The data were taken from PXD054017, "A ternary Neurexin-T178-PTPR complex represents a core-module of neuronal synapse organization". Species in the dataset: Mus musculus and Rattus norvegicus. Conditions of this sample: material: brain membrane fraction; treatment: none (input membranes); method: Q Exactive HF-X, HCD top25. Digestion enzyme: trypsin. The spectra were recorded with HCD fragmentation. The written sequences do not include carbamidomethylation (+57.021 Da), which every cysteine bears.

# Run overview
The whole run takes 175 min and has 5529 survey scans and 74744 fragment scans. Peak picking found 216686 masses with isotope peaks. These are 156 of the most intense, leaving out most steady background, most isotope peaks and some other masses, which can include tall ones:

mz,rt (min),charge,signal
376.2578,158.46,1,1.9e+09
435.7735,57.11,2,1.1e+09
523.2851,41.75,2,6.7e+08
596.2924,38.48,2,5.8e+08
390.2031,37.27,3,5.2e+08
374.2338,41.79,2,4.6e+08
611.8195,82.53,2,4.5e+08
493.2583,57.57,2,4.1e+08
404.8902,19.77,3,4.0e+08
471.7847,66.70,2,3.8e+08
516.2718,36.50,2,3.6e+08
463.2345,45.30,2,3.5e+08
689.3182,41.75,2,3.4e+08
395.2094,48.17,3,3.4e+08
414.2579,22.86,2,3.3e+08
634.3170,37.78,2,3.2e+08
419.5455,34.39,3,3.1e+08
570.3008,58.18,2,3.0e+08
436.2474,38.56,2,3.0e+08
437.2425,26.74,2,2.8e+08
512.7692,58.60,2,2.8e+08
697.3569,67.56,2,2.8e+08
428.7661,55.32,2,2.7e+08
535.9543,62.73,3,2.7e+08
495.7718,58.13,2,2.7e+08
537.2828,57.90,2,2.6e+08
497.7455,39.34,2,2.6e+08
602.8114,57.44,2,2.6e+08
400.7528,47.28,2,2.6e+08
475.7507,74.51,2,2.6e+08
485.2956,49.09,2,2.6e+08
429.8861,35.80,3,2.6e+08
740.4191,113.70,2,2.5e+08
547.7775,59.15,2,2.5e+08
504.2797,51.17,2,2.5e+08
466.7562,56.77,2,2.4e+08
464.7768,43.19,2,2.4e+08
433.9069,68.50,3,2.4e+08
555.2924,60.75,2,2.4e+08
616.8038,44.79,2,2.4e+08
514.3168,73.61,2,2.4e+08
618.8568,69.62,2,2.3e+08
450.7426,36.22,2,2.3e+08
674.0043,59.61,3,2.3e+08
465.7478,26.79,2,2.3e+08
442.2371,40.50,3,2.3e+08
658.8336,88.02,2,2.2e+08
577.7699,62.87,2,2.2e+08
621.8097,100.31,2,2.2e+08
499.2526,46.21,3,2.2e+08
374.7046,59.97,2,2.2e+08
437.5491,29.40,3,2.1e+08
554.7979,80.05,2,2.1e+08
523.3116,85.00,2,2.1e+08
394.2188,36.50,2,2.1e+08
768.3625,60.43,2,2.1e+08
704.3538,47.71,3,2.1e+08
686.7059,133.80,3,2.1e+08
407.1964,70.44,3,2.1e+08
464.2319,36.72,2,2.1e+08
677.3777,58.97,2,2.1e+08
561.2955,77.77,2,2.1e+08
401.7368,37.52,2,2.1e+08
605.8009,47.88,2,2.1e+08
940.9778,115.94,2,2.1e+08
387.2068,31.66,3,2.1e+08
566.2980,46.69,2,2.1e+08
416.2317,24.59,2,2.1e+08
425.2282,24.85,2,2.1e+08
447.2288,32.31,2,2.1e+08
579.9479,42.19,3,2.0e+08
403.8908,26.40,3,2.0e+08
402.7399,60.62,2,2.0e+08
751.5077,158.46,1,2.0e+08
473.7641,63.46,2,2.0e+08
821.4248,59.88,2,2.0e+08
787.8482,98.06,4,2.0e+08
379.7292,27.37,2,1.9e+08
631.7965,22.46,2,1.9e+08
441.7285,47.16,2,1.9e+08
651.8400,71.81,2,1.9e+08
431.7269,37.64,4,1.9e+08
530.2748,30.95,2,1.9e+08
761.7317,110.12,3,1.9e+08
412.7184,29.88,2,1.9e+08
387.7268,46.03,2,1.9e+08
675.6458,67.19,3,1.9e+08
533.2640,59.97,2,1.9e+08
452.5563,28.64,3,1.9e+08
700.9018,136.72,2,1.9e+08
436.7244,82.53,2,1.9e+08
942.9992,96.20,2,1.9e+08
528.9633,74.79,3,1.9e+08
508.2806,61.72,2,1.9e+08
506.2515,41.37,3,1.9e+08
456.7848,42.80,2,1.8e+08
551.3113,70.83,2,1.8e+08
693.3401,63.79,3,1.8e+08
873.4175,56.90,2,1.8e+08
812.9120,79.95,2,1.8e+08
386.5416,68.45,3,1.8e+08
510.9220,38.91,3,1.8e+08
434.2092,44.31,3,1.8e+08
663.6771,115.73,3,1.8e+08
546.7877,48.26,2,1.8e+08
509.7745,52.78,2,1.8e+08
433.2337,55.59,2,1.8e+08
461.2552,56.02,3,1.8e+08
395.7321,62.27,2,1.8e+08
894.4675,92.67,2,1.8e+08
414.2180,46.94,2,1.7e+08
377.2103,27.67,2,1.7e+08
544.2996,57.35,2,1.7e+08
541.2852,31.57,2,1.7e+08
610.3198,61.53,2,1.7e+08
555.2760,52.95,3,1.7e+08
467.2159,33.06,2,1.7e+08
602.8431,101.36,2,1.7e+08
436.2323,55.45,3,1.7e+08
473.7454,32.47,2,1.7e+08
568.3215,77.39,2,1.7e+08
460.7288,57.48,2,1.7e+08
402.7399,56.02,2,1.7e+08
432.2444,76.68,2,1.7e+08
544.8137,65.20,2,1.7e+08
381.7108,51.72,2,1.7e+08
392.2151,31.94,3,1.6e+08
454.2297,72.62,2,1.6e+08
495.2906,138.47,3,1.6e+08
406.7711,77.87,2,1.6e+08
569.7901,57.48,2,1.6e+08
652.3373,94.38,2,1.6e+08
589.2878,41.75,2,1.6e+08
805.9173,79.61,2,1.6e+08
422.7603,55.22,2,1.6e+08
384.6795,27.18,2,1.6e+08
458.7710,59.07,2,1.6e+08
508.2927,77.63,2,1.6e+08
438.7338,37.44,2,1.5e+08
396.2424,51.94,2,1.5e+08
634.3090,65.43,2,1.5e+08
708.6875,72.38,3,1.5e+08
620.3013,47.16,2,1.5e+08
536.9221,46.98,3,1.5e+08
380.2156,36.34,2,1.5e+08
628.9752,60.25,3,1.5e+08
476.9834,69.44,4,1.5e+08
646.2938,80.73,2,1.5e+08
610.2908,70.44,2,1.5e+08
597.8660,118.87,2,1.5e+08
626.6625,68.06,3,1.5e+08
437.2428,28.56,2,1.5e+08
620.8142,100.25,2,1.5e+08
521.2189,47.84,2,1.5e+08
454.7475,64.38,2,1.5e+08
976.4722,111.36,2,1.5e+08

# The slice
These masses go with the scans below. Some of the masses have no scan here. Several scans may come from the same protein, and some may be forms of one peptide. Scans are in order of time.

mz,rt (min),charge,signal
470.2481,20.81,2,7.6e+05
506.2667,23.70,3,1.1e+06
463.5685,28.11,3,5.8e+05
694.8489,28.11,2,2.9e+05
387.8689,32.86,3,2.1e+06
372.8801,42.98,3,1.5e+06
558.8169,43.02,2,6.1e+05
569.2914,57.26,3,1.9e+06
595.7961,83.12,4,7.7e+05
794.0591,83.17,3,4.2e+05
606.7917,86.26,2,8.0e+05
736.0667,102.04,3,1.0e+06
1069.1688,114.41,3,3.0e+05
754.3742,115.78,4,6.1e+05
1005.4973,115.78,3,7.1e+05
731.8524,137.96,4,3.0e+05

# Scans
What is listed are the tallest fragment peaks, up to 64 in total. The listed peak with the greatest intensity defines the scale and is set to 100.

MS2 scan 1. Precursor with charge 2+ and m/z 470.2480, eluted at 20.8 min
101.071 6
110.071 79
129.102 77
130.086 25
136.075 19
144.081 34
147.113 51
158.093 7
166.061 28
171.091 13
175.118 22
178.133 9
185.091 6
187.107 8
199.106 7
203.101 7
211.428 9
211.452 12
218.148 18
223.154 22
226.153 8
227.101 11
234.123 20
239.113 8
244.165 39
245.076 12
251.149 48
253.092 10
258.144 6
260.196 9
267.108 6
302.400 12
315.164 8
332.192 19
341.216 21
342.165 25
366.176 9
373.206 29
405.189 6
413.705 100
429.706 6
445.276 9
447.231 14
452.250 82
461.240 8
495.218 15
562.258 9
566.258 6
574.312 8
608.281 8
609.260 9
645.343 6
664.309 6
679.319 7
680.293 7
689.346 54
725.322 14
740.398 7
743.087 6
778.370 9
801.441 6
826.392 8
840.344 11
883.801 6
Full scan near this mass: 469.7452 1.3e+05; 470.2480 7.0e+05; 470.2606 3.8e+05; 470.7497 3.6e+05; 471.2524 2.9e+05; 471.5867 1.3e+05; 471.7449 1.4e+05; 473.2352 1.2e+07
Assigned peaks: imm H (110.071), y(1)-H2O (129.102), y(1)-NH3 (130.086), y(1) (147.113), y(2) (218.148), a(2) (223.154), internal DE (245.076), b(2) (251.149), internal HD (253.092), y(3)-NH3 (315.164), y(3) (332.192), b(3) (366.176), y(7)-NH3++ (405.189), y(7)++ (413.705), y(4) (445.276), p-H2O++ (461.240), b(4) (495.218), y(5) (574.312), y(6) (689.346), y(7) (826.392)
Putative peptide: LHDEINAK, probability 99%

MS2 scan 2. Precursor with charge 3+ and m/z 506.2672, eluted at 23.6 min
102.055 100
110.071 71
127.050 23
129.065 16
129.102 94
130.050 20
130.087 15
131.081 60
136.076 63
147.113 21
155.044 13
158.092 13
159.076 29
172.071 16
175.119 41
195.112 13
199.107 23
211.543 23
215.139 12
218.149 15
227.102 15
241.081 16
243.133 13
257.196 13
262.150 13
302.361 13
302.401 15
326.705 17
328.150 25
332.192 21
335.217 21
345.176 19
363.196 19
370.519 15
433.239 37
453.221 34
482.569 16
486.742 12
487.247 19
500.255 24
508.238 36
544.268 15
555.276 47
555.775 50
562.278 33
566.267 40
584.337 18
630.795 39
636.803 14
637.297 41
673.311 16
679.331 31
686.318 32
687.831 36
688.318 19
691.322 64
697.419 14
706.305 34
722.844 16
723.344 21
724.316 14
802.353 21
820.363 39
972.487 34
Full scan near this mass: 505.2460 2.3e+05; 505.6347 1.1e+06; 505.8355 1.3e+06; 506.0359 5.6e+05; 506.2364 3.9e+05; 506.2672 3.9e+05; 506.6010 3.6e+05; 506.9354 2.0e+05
Assigned peaks: imm E (102.055), b(2)++ (129.102), y(1)-NH3 (130.087), y(1) (147.113), y(2) (218.149), b(2) (257.196), internal PTE (328.150), y(3) (332.192), y(4) (433.239), p-H2O+++ (500.255), y(5)-H2O (544.268), y(5) (562.278), b(5) (584.337), y(11)++ (630.795), y(6)-H2O (673.311), y(6) (691.322), b(6) (697.419), y(7)-H2O (802.353), y(7) (820.363)
Putative peptide: KKPTELEEETNAK, probability 99%

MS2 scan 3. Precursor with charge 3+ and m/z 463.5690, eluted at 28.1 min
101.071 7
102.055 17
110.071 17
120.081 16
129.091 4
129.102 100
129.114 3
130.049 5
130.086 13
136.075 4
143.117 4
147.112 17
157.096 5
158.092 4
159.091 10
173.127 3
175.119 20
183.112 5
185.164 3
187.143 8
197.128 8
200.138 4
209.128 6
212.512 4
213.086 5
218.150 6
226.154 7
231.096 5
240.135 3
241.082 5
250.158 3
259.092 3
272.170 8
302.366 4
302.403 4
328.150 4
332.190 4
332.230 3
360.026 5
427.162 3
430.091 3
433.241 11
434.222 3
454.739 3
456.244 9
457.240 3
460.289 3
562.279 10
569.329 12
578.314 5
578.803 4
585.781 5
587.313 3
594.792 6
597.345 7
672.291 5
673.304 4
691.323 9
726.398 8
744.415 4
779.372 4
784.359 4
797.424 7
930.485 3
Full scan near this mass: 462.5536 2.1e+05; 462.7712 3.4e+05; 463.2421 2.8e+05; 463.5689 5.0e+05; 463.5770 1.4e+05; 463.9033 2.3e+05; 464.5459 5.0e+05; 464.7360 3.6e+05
Against scan 2, this peptide measures about 128.09 Da lighter. The peaks in common include scan 2's y(1), y(2), y(3), y(4), y(5) and y(6). Moved by the same mass: that scan's b(5) to 456.244 (b(4) here), b(6) to 569.329 (b(5) here).
Assigned peaks: imm E (102.055), y(1)-H2O (129.102), y(1)-NH3 (130.086), y(1) (147.112), y(2)-H2O (200.138), b(2)-NH3 (209.128), y(2) (218.150), b(2) (226.154), internal PTE (328.150), y(3) (332.190), y(4) (433.241), b(4) (456.244), b(4) M+1 (457.240), y(5) (562.279), b(5) (569.329), y(6) (691.323)
Putative peptide: KPTELEEETNAK, probability 99%

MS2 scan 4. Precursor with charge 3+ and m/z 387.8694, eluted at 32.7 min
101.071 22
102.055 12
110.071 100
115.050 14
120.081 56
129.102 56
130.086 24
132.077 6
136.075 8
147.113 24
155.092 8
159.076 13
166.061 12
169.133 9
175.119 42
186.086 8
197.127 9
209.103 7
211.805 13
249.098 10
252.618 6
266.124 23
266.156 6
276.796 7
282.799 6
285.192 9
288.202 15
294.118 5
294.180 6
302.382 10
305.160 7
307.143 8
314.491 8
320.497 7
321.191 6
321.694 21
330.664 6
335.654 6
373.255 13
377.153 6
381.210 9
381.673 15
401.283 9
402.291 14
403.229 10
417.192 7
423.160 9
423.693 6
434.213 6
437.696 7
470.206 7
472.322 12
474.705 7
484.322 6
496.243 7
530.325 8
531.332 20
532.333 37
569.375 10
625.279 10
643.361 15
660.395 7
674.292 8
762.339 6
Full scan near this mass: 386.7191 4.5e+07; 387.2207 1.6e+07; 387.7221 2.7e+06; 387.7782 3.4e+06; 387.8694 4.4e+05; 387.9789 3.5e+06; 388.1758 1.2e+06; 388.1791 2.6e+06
Assigned peaks: a(2) (101.071), imm E (102.055), y(1)-H2O (129.102), y(1)-NH3 (130.086), y(1) (147.113), y(6)-H2O++ (321.191), y(5) (530.325)
Putative peptide: GALM[+15.9949]NEIQAAK, probability 60%; else another sequence or form, probability 40%

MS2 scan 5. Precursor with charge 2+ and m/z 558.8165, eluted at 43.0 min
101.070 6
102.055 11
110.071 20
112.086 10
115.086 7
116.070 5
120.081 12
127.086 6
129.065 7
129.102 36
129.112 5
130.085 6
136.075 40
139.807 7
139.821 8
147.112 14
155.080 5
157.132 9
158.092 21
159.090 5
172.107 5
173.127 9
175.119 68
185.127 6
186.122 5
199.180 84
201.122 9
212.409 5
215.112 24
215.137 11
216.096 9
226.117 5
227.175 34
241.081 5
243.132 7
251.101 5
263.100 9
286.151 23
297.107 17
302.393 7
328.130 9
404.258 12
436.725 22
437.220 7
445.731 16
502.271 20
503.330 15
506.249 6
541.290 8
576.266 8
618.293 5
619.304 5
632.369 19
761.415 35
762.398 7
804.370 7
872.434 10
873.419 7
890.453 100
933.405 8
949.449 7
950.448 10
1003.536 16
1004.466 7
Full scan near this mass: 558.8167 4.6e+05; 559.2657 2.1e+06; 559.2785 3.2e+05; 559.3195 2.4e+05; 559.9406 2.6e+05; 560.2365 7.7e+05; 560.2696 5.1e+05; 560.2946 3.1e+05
Assigned peaks: imm E (102.055), imm R-NH3 (112.086), imm R (129.112), y(1)-NH3 (158.092), internal VT-CO (173.127), y(1) (175.119), a(2) (199.180), internal VT (201.122), internal LE-CO (215.137), b(2) (227.175), internal LE (243.132), y(3) (404.258), y(7)-H2O++ (436.725), y(7)-NH3++ (437.220), y(7)++ (445.731), y(8)++ (502.271), y(4) (503.330), y(5) (632.369), y(6) (761.415), y(7)-H2O (872.434), y(7)-NH3 (873.419), y(7) (890.453), y(8) (1003.536)
Putative peptide: LLEEEVTKR, probability 99%

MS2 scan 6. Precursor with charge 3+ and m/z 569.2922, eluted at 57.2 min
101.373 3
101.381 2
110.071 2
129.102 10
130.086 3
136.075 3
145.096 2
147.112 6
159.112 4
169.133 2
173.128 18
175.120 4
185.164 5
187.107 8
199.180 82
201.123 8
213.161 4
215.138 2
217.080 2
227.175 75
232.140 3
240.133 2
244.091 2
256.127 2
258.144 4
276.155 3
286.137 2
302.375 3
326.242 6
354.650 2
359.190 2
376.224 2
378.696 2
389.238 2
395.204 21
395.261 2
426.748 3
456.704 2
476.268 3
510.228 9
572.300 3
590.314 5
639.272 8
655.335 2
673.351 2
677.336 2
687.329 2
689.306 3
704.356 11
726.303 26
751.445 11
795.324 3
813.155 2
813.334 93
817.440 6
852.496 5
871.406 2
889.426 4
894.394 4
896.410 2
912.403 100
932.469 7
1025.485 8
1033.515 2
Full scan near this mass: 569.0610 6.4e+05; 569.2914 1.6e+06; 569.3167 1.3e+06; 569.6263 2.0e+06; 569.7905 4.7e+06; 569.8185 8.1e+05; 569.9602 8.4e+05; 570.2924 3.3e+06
Assigned peaks: y(1)-H2O (129.102), y(1)-NH3 (130.086), y(1) (147.112), a(2) (173.128), b(2) (201.123), y(2)-H2O (258.144), y(2) (276.155), b(7)-H2O++ (378.696), y(3) (389.238), y(4) (476.268), b(5) (572.300), y(5) (590.314), b(6)-H2O (655.335), b(6) (673.351), y(6)-NH3 (687.329), y(6) (704.356), y(7) (817.440), b(8)-H2O (871.406), b(8) (889.426), y(8) (932.469), y(9) (1033.515)
Putative peptide: SLKDQTTDLNNSLEK, probability 99%
Probably co-isolated: LLVSSEDYGR/2 at m/z 569.79, with y(1) (175.120), b(2) (227.175), y(2) (232.140), b(3) (326.242), y(3) (395.204), y(4) (510.228), y(5) (639.272), y(6) (726.303), y(7) (813.334), y(8) (912.403), y(9) (1025.485)

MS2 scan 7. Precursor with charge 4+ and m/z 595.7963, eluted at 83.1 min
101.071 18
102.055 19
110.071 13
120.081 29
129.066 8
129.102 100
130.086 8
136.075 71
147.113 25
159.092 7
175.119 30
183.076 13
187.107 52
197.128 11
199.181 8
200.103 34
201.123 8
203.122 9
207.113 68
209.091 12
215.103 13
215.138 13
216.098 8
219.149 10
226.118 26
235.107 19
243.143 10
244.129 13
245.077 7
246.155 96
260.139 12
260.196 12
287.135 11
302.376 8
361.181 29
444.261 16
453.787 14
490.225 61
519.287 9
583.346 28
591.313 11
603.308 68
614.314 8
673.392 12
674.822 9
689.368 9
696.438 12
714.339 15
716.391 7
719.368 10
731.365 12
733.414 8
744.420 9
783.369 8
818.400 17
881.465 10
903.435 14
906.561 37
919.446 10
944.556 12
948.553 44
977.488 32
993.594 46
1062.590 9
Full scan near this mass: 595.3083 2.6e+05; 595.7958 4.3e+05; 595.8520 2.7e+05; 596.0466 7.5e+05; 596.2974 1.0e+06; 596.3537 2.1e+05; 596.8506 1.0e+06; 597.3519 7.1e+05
Assigned peaks: imm Q (101.071), imm E (102.055), imm Y (136.075), y(1) (175.119), internal LT-H2O (197.128), a(2) (207.113), internal LT (215.138), internal SQ (216.098), b(2) (235.107), internal NK (243.143), internal DK (244.129), internal ED (245.077), y(2) (246.155), y(3) (361.181), y(4) (490.225), b(5) (591.313), y(5) (603.308), b(11)++ (674.822), y(6)-NH3 (714.339), b(6) (719.368), y(6) (731.365), y(7) (818.400), y(8) (919.446)
Putative peptide: AYDKLQEENKELTSQLEDAR, probability 99%

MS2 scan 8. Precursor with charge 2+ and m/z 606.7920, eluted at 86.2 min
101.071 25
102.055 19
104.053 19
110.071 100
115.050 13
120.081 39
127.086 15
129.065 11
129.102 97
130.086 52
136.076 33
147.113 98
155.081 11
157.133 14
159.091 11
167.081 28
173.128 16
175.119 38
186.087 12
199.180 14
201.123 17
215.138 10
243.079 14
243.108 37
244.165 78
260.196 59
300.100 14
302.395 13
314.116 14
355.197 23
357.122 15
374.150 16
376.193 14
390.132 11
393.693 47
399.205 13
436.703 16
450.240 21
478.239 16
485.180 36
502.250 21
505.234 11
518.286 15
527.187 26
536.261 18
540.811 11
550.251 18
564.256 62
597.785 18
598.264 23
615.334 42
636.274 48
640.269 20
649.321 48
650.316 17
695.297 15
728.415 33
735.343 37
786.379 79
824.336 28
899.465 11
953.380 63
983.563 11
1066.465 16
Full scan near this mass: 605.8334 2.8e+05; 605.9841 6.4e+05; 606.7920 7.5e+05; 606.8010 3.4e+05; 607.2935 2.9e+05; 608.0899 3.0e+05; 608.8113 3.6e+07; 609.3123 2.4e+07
Assigned peaks: imm Q (101.071), imm E (102.055), imm M (104.053), imm H (110.071), y(1)-H2O (129.102), y(1)-NH3 (130.086), y(1) (147.113), b(2) (243.079), y(2) (260.196), b(3) (314.116), internal MEE (390.132), y(6)++ (393.693), y(7)++ (450.240), y(4) (518.286), internal HMEE (527.187), a(5) (536.261), b(5) (564.256), p-H2O++ (597.785), y(5) (649.321), y(5) M+1 (650.316), b(6) (695.297), y(6) (786.379), b(7) (824.336), y(7) (899.465), b(8) (953.380), b(9) (1066.465)
Putative peptide: [-17.0265]-QMAIHMEELK, probability 99%

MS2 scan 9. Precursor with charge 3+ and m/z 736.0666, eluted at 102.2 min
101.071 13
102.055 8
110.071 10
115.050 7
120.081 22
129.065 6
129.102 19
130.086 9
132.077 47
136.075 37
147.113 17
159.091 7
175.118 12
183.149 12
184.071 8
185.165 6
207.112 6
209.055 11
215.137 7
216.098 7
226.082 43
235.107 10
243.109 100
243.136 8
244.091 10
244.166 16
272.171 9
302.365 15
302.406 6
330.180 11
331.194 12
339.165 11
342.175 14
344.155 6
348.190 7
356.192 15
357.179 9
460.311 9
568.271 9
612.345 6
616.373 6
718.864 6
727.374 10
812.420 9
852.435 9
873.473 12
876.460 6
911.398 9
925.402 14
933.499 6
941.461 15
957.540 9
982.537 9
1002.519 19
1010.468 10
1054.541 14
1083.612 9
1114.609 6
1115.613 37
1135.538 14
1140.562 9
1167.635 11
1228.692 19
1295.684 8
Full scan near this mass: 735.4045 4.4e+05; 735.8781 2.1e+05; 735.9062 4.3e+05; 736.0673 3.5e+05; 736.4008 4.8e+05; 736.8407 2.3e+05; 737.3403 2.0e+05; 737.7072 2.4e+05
Assigned peaks: imm Q (101.071), imm E (102.055), imm H (110.071), y(1)-H2O (129.102), y(1)-NH3 (130.086), y(1) (147.113), b(2)-NH3 (226.082), b(2) (243.109), b(3) (342.175), internal SQQ (344.155), y(5) (612.345), y(7) (812.420), y(15)++ (876.460), y(8) (941.461), y(17)++ (982.537), y(9) (1054.541), y(10) (1167.635), y(11) (1295.684)
Putative peptide: NQVLSQQLQLLEAEHNTLK, probability 99%

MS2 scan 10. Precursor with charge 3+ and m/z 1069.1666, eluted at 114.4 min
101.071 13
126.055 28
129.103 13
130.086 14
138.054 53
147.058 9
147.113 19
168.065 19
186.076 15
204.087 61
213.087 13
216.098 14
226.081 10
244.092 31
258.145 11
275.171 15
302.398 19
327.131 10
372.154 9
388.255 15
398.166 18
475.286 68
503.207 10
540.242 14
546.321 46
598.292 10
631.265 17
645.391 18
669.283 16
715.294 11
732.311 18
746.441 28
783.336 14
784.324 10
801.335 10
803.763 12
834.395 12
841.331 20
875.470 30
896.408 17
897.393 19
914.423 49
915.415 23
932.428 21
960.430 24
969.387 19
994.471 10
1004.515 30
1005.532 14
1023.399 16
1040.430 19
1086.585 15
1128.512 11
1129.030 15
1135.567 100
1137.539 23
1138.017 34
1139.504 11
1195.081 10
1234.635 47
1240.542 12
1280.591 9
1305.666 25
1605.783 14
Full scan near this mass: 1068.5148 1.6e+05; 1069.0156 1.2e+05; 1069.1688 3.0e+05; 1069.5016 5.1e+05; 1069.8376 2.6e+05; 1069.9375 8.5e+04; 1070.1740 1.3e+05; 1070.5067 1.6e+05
Assigned peaks: imm Q (101.071), y(1)-H2O (129.103), y(1)-NH3 (130.086), y(1) (147.113), internal PD (213.087), a(2) (216.098), b(2)-H2O (226.081), b(2) (244.092), y(2)-NH3 (258.145), y(2) (275.171), b(3)-H2O (327.131), internal GDQA (372.154), y(3) (388.255), b(4)-H2O (398.166), y(4) (475.286), b(5) (503.207), internal PDVNN (540.242), y(5) (546.321), b(6) (631.265), y(6) (645.391), internal PDVNNE (669.283), b(7)-NH3 (715.294), b(7) (732.311), y(7) (746.441), b(8)-H2O (801.335), y(8) (875.470), b(9)-H2O (914.423), b(9)-NH3 (915.415), b(9) (932.428), y(9) (1004.515), y(9) M+1 (1005.532), y(21)-H2O++ (1128.512), y(21)-NH3++ (1129.030), y(10) (1135.567), y(21)++ (1137.539), y(11) (1234.635), y(12) (1305.666), y(15) (1605.783)
Putative peptide: NETASQTSLPDVNNEGDQAVMEETVASLQK, probability 99%

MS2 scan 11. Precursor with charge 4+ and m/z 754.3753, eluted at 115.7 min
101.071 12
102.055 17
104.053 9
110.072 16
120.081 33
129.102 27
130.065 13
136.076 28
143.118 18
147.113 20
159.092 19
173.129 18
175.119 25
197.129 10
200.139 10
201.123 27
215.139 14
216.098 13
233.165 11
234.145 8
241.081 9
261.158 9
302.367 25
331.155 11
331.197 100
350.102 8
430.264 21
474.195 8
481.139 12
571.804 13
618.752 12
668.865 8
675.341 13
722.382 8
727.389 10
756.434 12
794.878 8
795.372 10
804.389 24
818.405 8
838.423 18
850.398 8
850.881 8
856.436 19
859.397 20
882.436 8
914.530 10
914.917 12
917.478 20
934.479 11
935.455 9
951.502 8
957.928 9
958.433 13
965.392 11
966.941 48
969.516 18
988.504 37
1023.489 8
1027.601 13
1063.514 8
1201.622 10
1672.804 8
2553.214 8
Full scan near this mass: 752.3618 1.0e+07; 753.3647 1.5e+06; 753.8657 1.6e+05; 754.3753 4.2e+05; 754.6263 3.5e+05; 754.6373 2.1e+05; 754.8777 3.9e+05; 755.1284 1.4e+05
Assigned peaks: imm Q (101.071), a(1) (102.055), y(1) (175.119), a(2) (215.139), y(5) (675.341), y(13)++ (794.878), y(13)++ M+1 (795.372), y(6) (804.389), b(7)-H2O (838.423), y(14)-H2O++ (850.398), y(14)-NH3++ (850.881), b(7) (856.436), y(14)++ (859.397), y(15)-NH3++ (914.917), y(7) (917.478), b(8)-H2O (951.502), y(16)-H2O++ (957.928), y(16)-NH3++ (958.433), y(16)++ (966.941), b(8) (969.516), y(8) (988.504), y(17)++ (1023.489), y(10) (1201.622)
Putative peptide: EIKELENLLSQEEEENVALEEENKR, probability 90%

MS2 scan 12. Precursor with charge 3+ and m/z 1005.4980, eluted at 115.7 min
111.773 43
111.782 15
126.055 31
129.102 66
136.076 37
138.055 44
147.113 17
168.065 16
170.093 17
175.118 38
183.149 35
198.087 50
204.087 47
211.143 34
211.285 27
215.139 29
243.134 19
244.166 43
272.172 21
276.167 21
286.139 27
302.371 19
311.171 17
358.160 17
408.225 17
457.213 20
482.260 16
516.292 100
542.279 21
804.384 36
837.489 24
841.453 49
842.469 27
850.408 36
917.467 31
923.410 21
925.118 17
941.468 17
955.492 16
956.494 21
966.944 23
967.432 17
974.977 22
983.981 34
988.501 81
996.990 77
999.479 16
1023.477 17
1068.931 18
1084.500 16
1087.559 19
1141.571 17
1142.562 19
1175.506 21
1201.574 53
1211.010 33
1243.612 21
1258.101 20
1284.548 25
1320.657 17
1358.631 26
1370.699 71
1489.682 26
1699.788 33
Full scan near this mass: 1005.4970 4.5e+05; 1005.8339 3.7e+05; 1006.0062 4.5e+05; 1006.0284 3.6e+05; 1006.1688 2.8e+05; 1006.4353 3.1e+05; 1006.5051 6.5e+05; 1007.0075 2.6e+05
The same neutral mass as scan 11, at another charge and at about the same time. Recurring here: that scan's y(1), y(6), y(7), y(8), y(16)++ and y(17)++.
Assigned peaks: y(1) (175.118), a(2) (215.139), b(2) (243.134), b(4)-H2O (482.260), y(6) (804.384), y(14)-H2O++ (850.408), y(7) (917.467), y(15)++ (923.410), y(16)++ (966.944), y(16)++ M+1 (967.432), y(8) (988.501), p-H2O+++ (999.479), y(17)++ (1023.477), y(9) (1087.559), y(21)++ (1258.101), y(14)-H2O (1699.788)
Putative peptide: EIKELENLLSQEEEENVALEEENKR, probability 90%
Probably co-isolated: DLELAVPGTYDPNQPIIR/2 at m/z 1006.03, with b(3) (358.160), b(5) (542.279), y(7) (837.489), y(12) (1370.699)

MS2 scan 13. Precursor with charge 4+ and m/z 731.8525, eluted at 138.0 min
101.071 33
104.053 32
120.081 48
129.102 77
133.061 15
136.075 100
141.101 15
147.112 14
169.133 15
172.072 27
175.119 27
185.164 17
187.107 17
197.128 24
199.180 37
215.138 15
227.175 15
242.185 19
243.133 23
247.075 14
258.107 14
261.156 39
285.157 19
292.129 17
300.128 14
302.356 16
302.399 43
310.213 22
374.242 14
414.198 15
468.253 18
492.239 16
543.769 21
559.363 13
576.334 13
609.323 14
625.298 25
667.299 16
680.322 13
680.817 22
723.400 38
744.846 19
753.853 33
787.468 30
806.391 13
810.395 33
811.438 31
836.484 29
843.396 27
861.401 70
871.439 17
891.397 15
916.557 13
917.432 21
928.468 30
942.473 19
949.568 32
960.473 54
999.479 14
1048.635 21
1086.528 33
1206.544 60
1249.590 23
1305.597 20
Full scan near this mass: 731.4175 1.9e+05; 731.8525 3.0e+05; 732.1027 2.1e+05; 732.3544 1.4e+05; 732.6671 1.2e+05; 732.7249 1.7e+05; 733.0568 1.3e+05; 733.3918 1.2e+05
Assigned peaks: imm Q (101.071), imm M (104.053), imm Y (136.075), y(1) (175.119), internal IE-CO (215.138), internal IE (243.133), internal MD (247.075), internal EQ (258.107), internal QY (292.129), b(4)-H2O (468.253), y(10)++ (543.769), y(11)++ (625.298), y(12)-H2O++ (680.322), y(12)-NH3++ (680.817), y(13)-H2O++ (744.846), y(13)++ (753.853), y(14)++ (810.395), b(7)-H2O (843.396), b(7) (861.401), y(7) (871.439), y(16)++ (917.432), y(8) (928.468), b(8)-H2O (942.473), b(8) (960.473), y(9) (999.479), y(10) (1086.528), b(10) (1206.544), y(11) (1249.590), b(11) (1305.597)
Putative peptide: ESLRPYDVMDVIEQYSAGHLDMLSR, probability 99%

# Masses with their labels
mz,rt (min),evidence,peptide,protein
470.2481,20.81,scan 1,LHDEINAK,Golgb1
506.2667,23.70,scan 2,KKPTELEEETNAK,Golgb1
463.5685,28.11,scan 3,KPTELEEETNAK,Golgb1
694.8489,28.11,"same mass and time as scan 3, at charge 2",KPTELEEETNAK,Golgb1
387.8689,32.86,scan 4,GALM[+15.9949]NEIQAAK (uncertain),"Rabgap1l, if the peptide is right"
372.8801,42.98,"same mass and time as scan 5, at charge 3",LLEEEVTKR,Golgb1
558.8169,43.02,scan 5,LLEEEVTKR,Golgb1
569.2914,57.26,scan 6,SLKDQTTDLNNSLEK,Golgb1
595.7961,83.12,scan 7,AYDKLQEENKELTSQLEDAR,Golgb1
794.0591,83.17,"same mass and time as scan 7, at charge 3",AYDKLQEENKELTSQLEDAR,Golgb1
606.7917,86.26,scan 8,[-17.0265]-QMAIHMEELK,Golgb1
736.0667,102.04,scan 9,NQVLSQQLQLLEAEHNTLK,Golgb1
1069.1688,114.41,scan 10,NETASQTSLPDVNNEGDQAVMEETVASLQK,Golgb1
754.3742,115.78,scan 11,EIKELENLLSQEEEENVALEEENKR,Golgb1
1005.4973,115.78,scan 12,EIKELENLLSQEEEENVALEEENKR,Golgb1
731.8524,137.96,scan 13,ESLRPYDVMDVIEQYSAGHLDMLSR,Kcnq2

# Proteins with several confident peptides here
- Scans 1, 2, 3, 5, 6, 7, 8, 9, 10, 11 and 12: 10 peptides of Golgb1 protein (Golgb1, B2RWW2). These scans cover residues 297-315, 454-483, 1455-1467, 1874-1882, 2230-2239, 2266-2285, 2304-2318, 2361-2368 and 2397-2421 of its 3238 residues.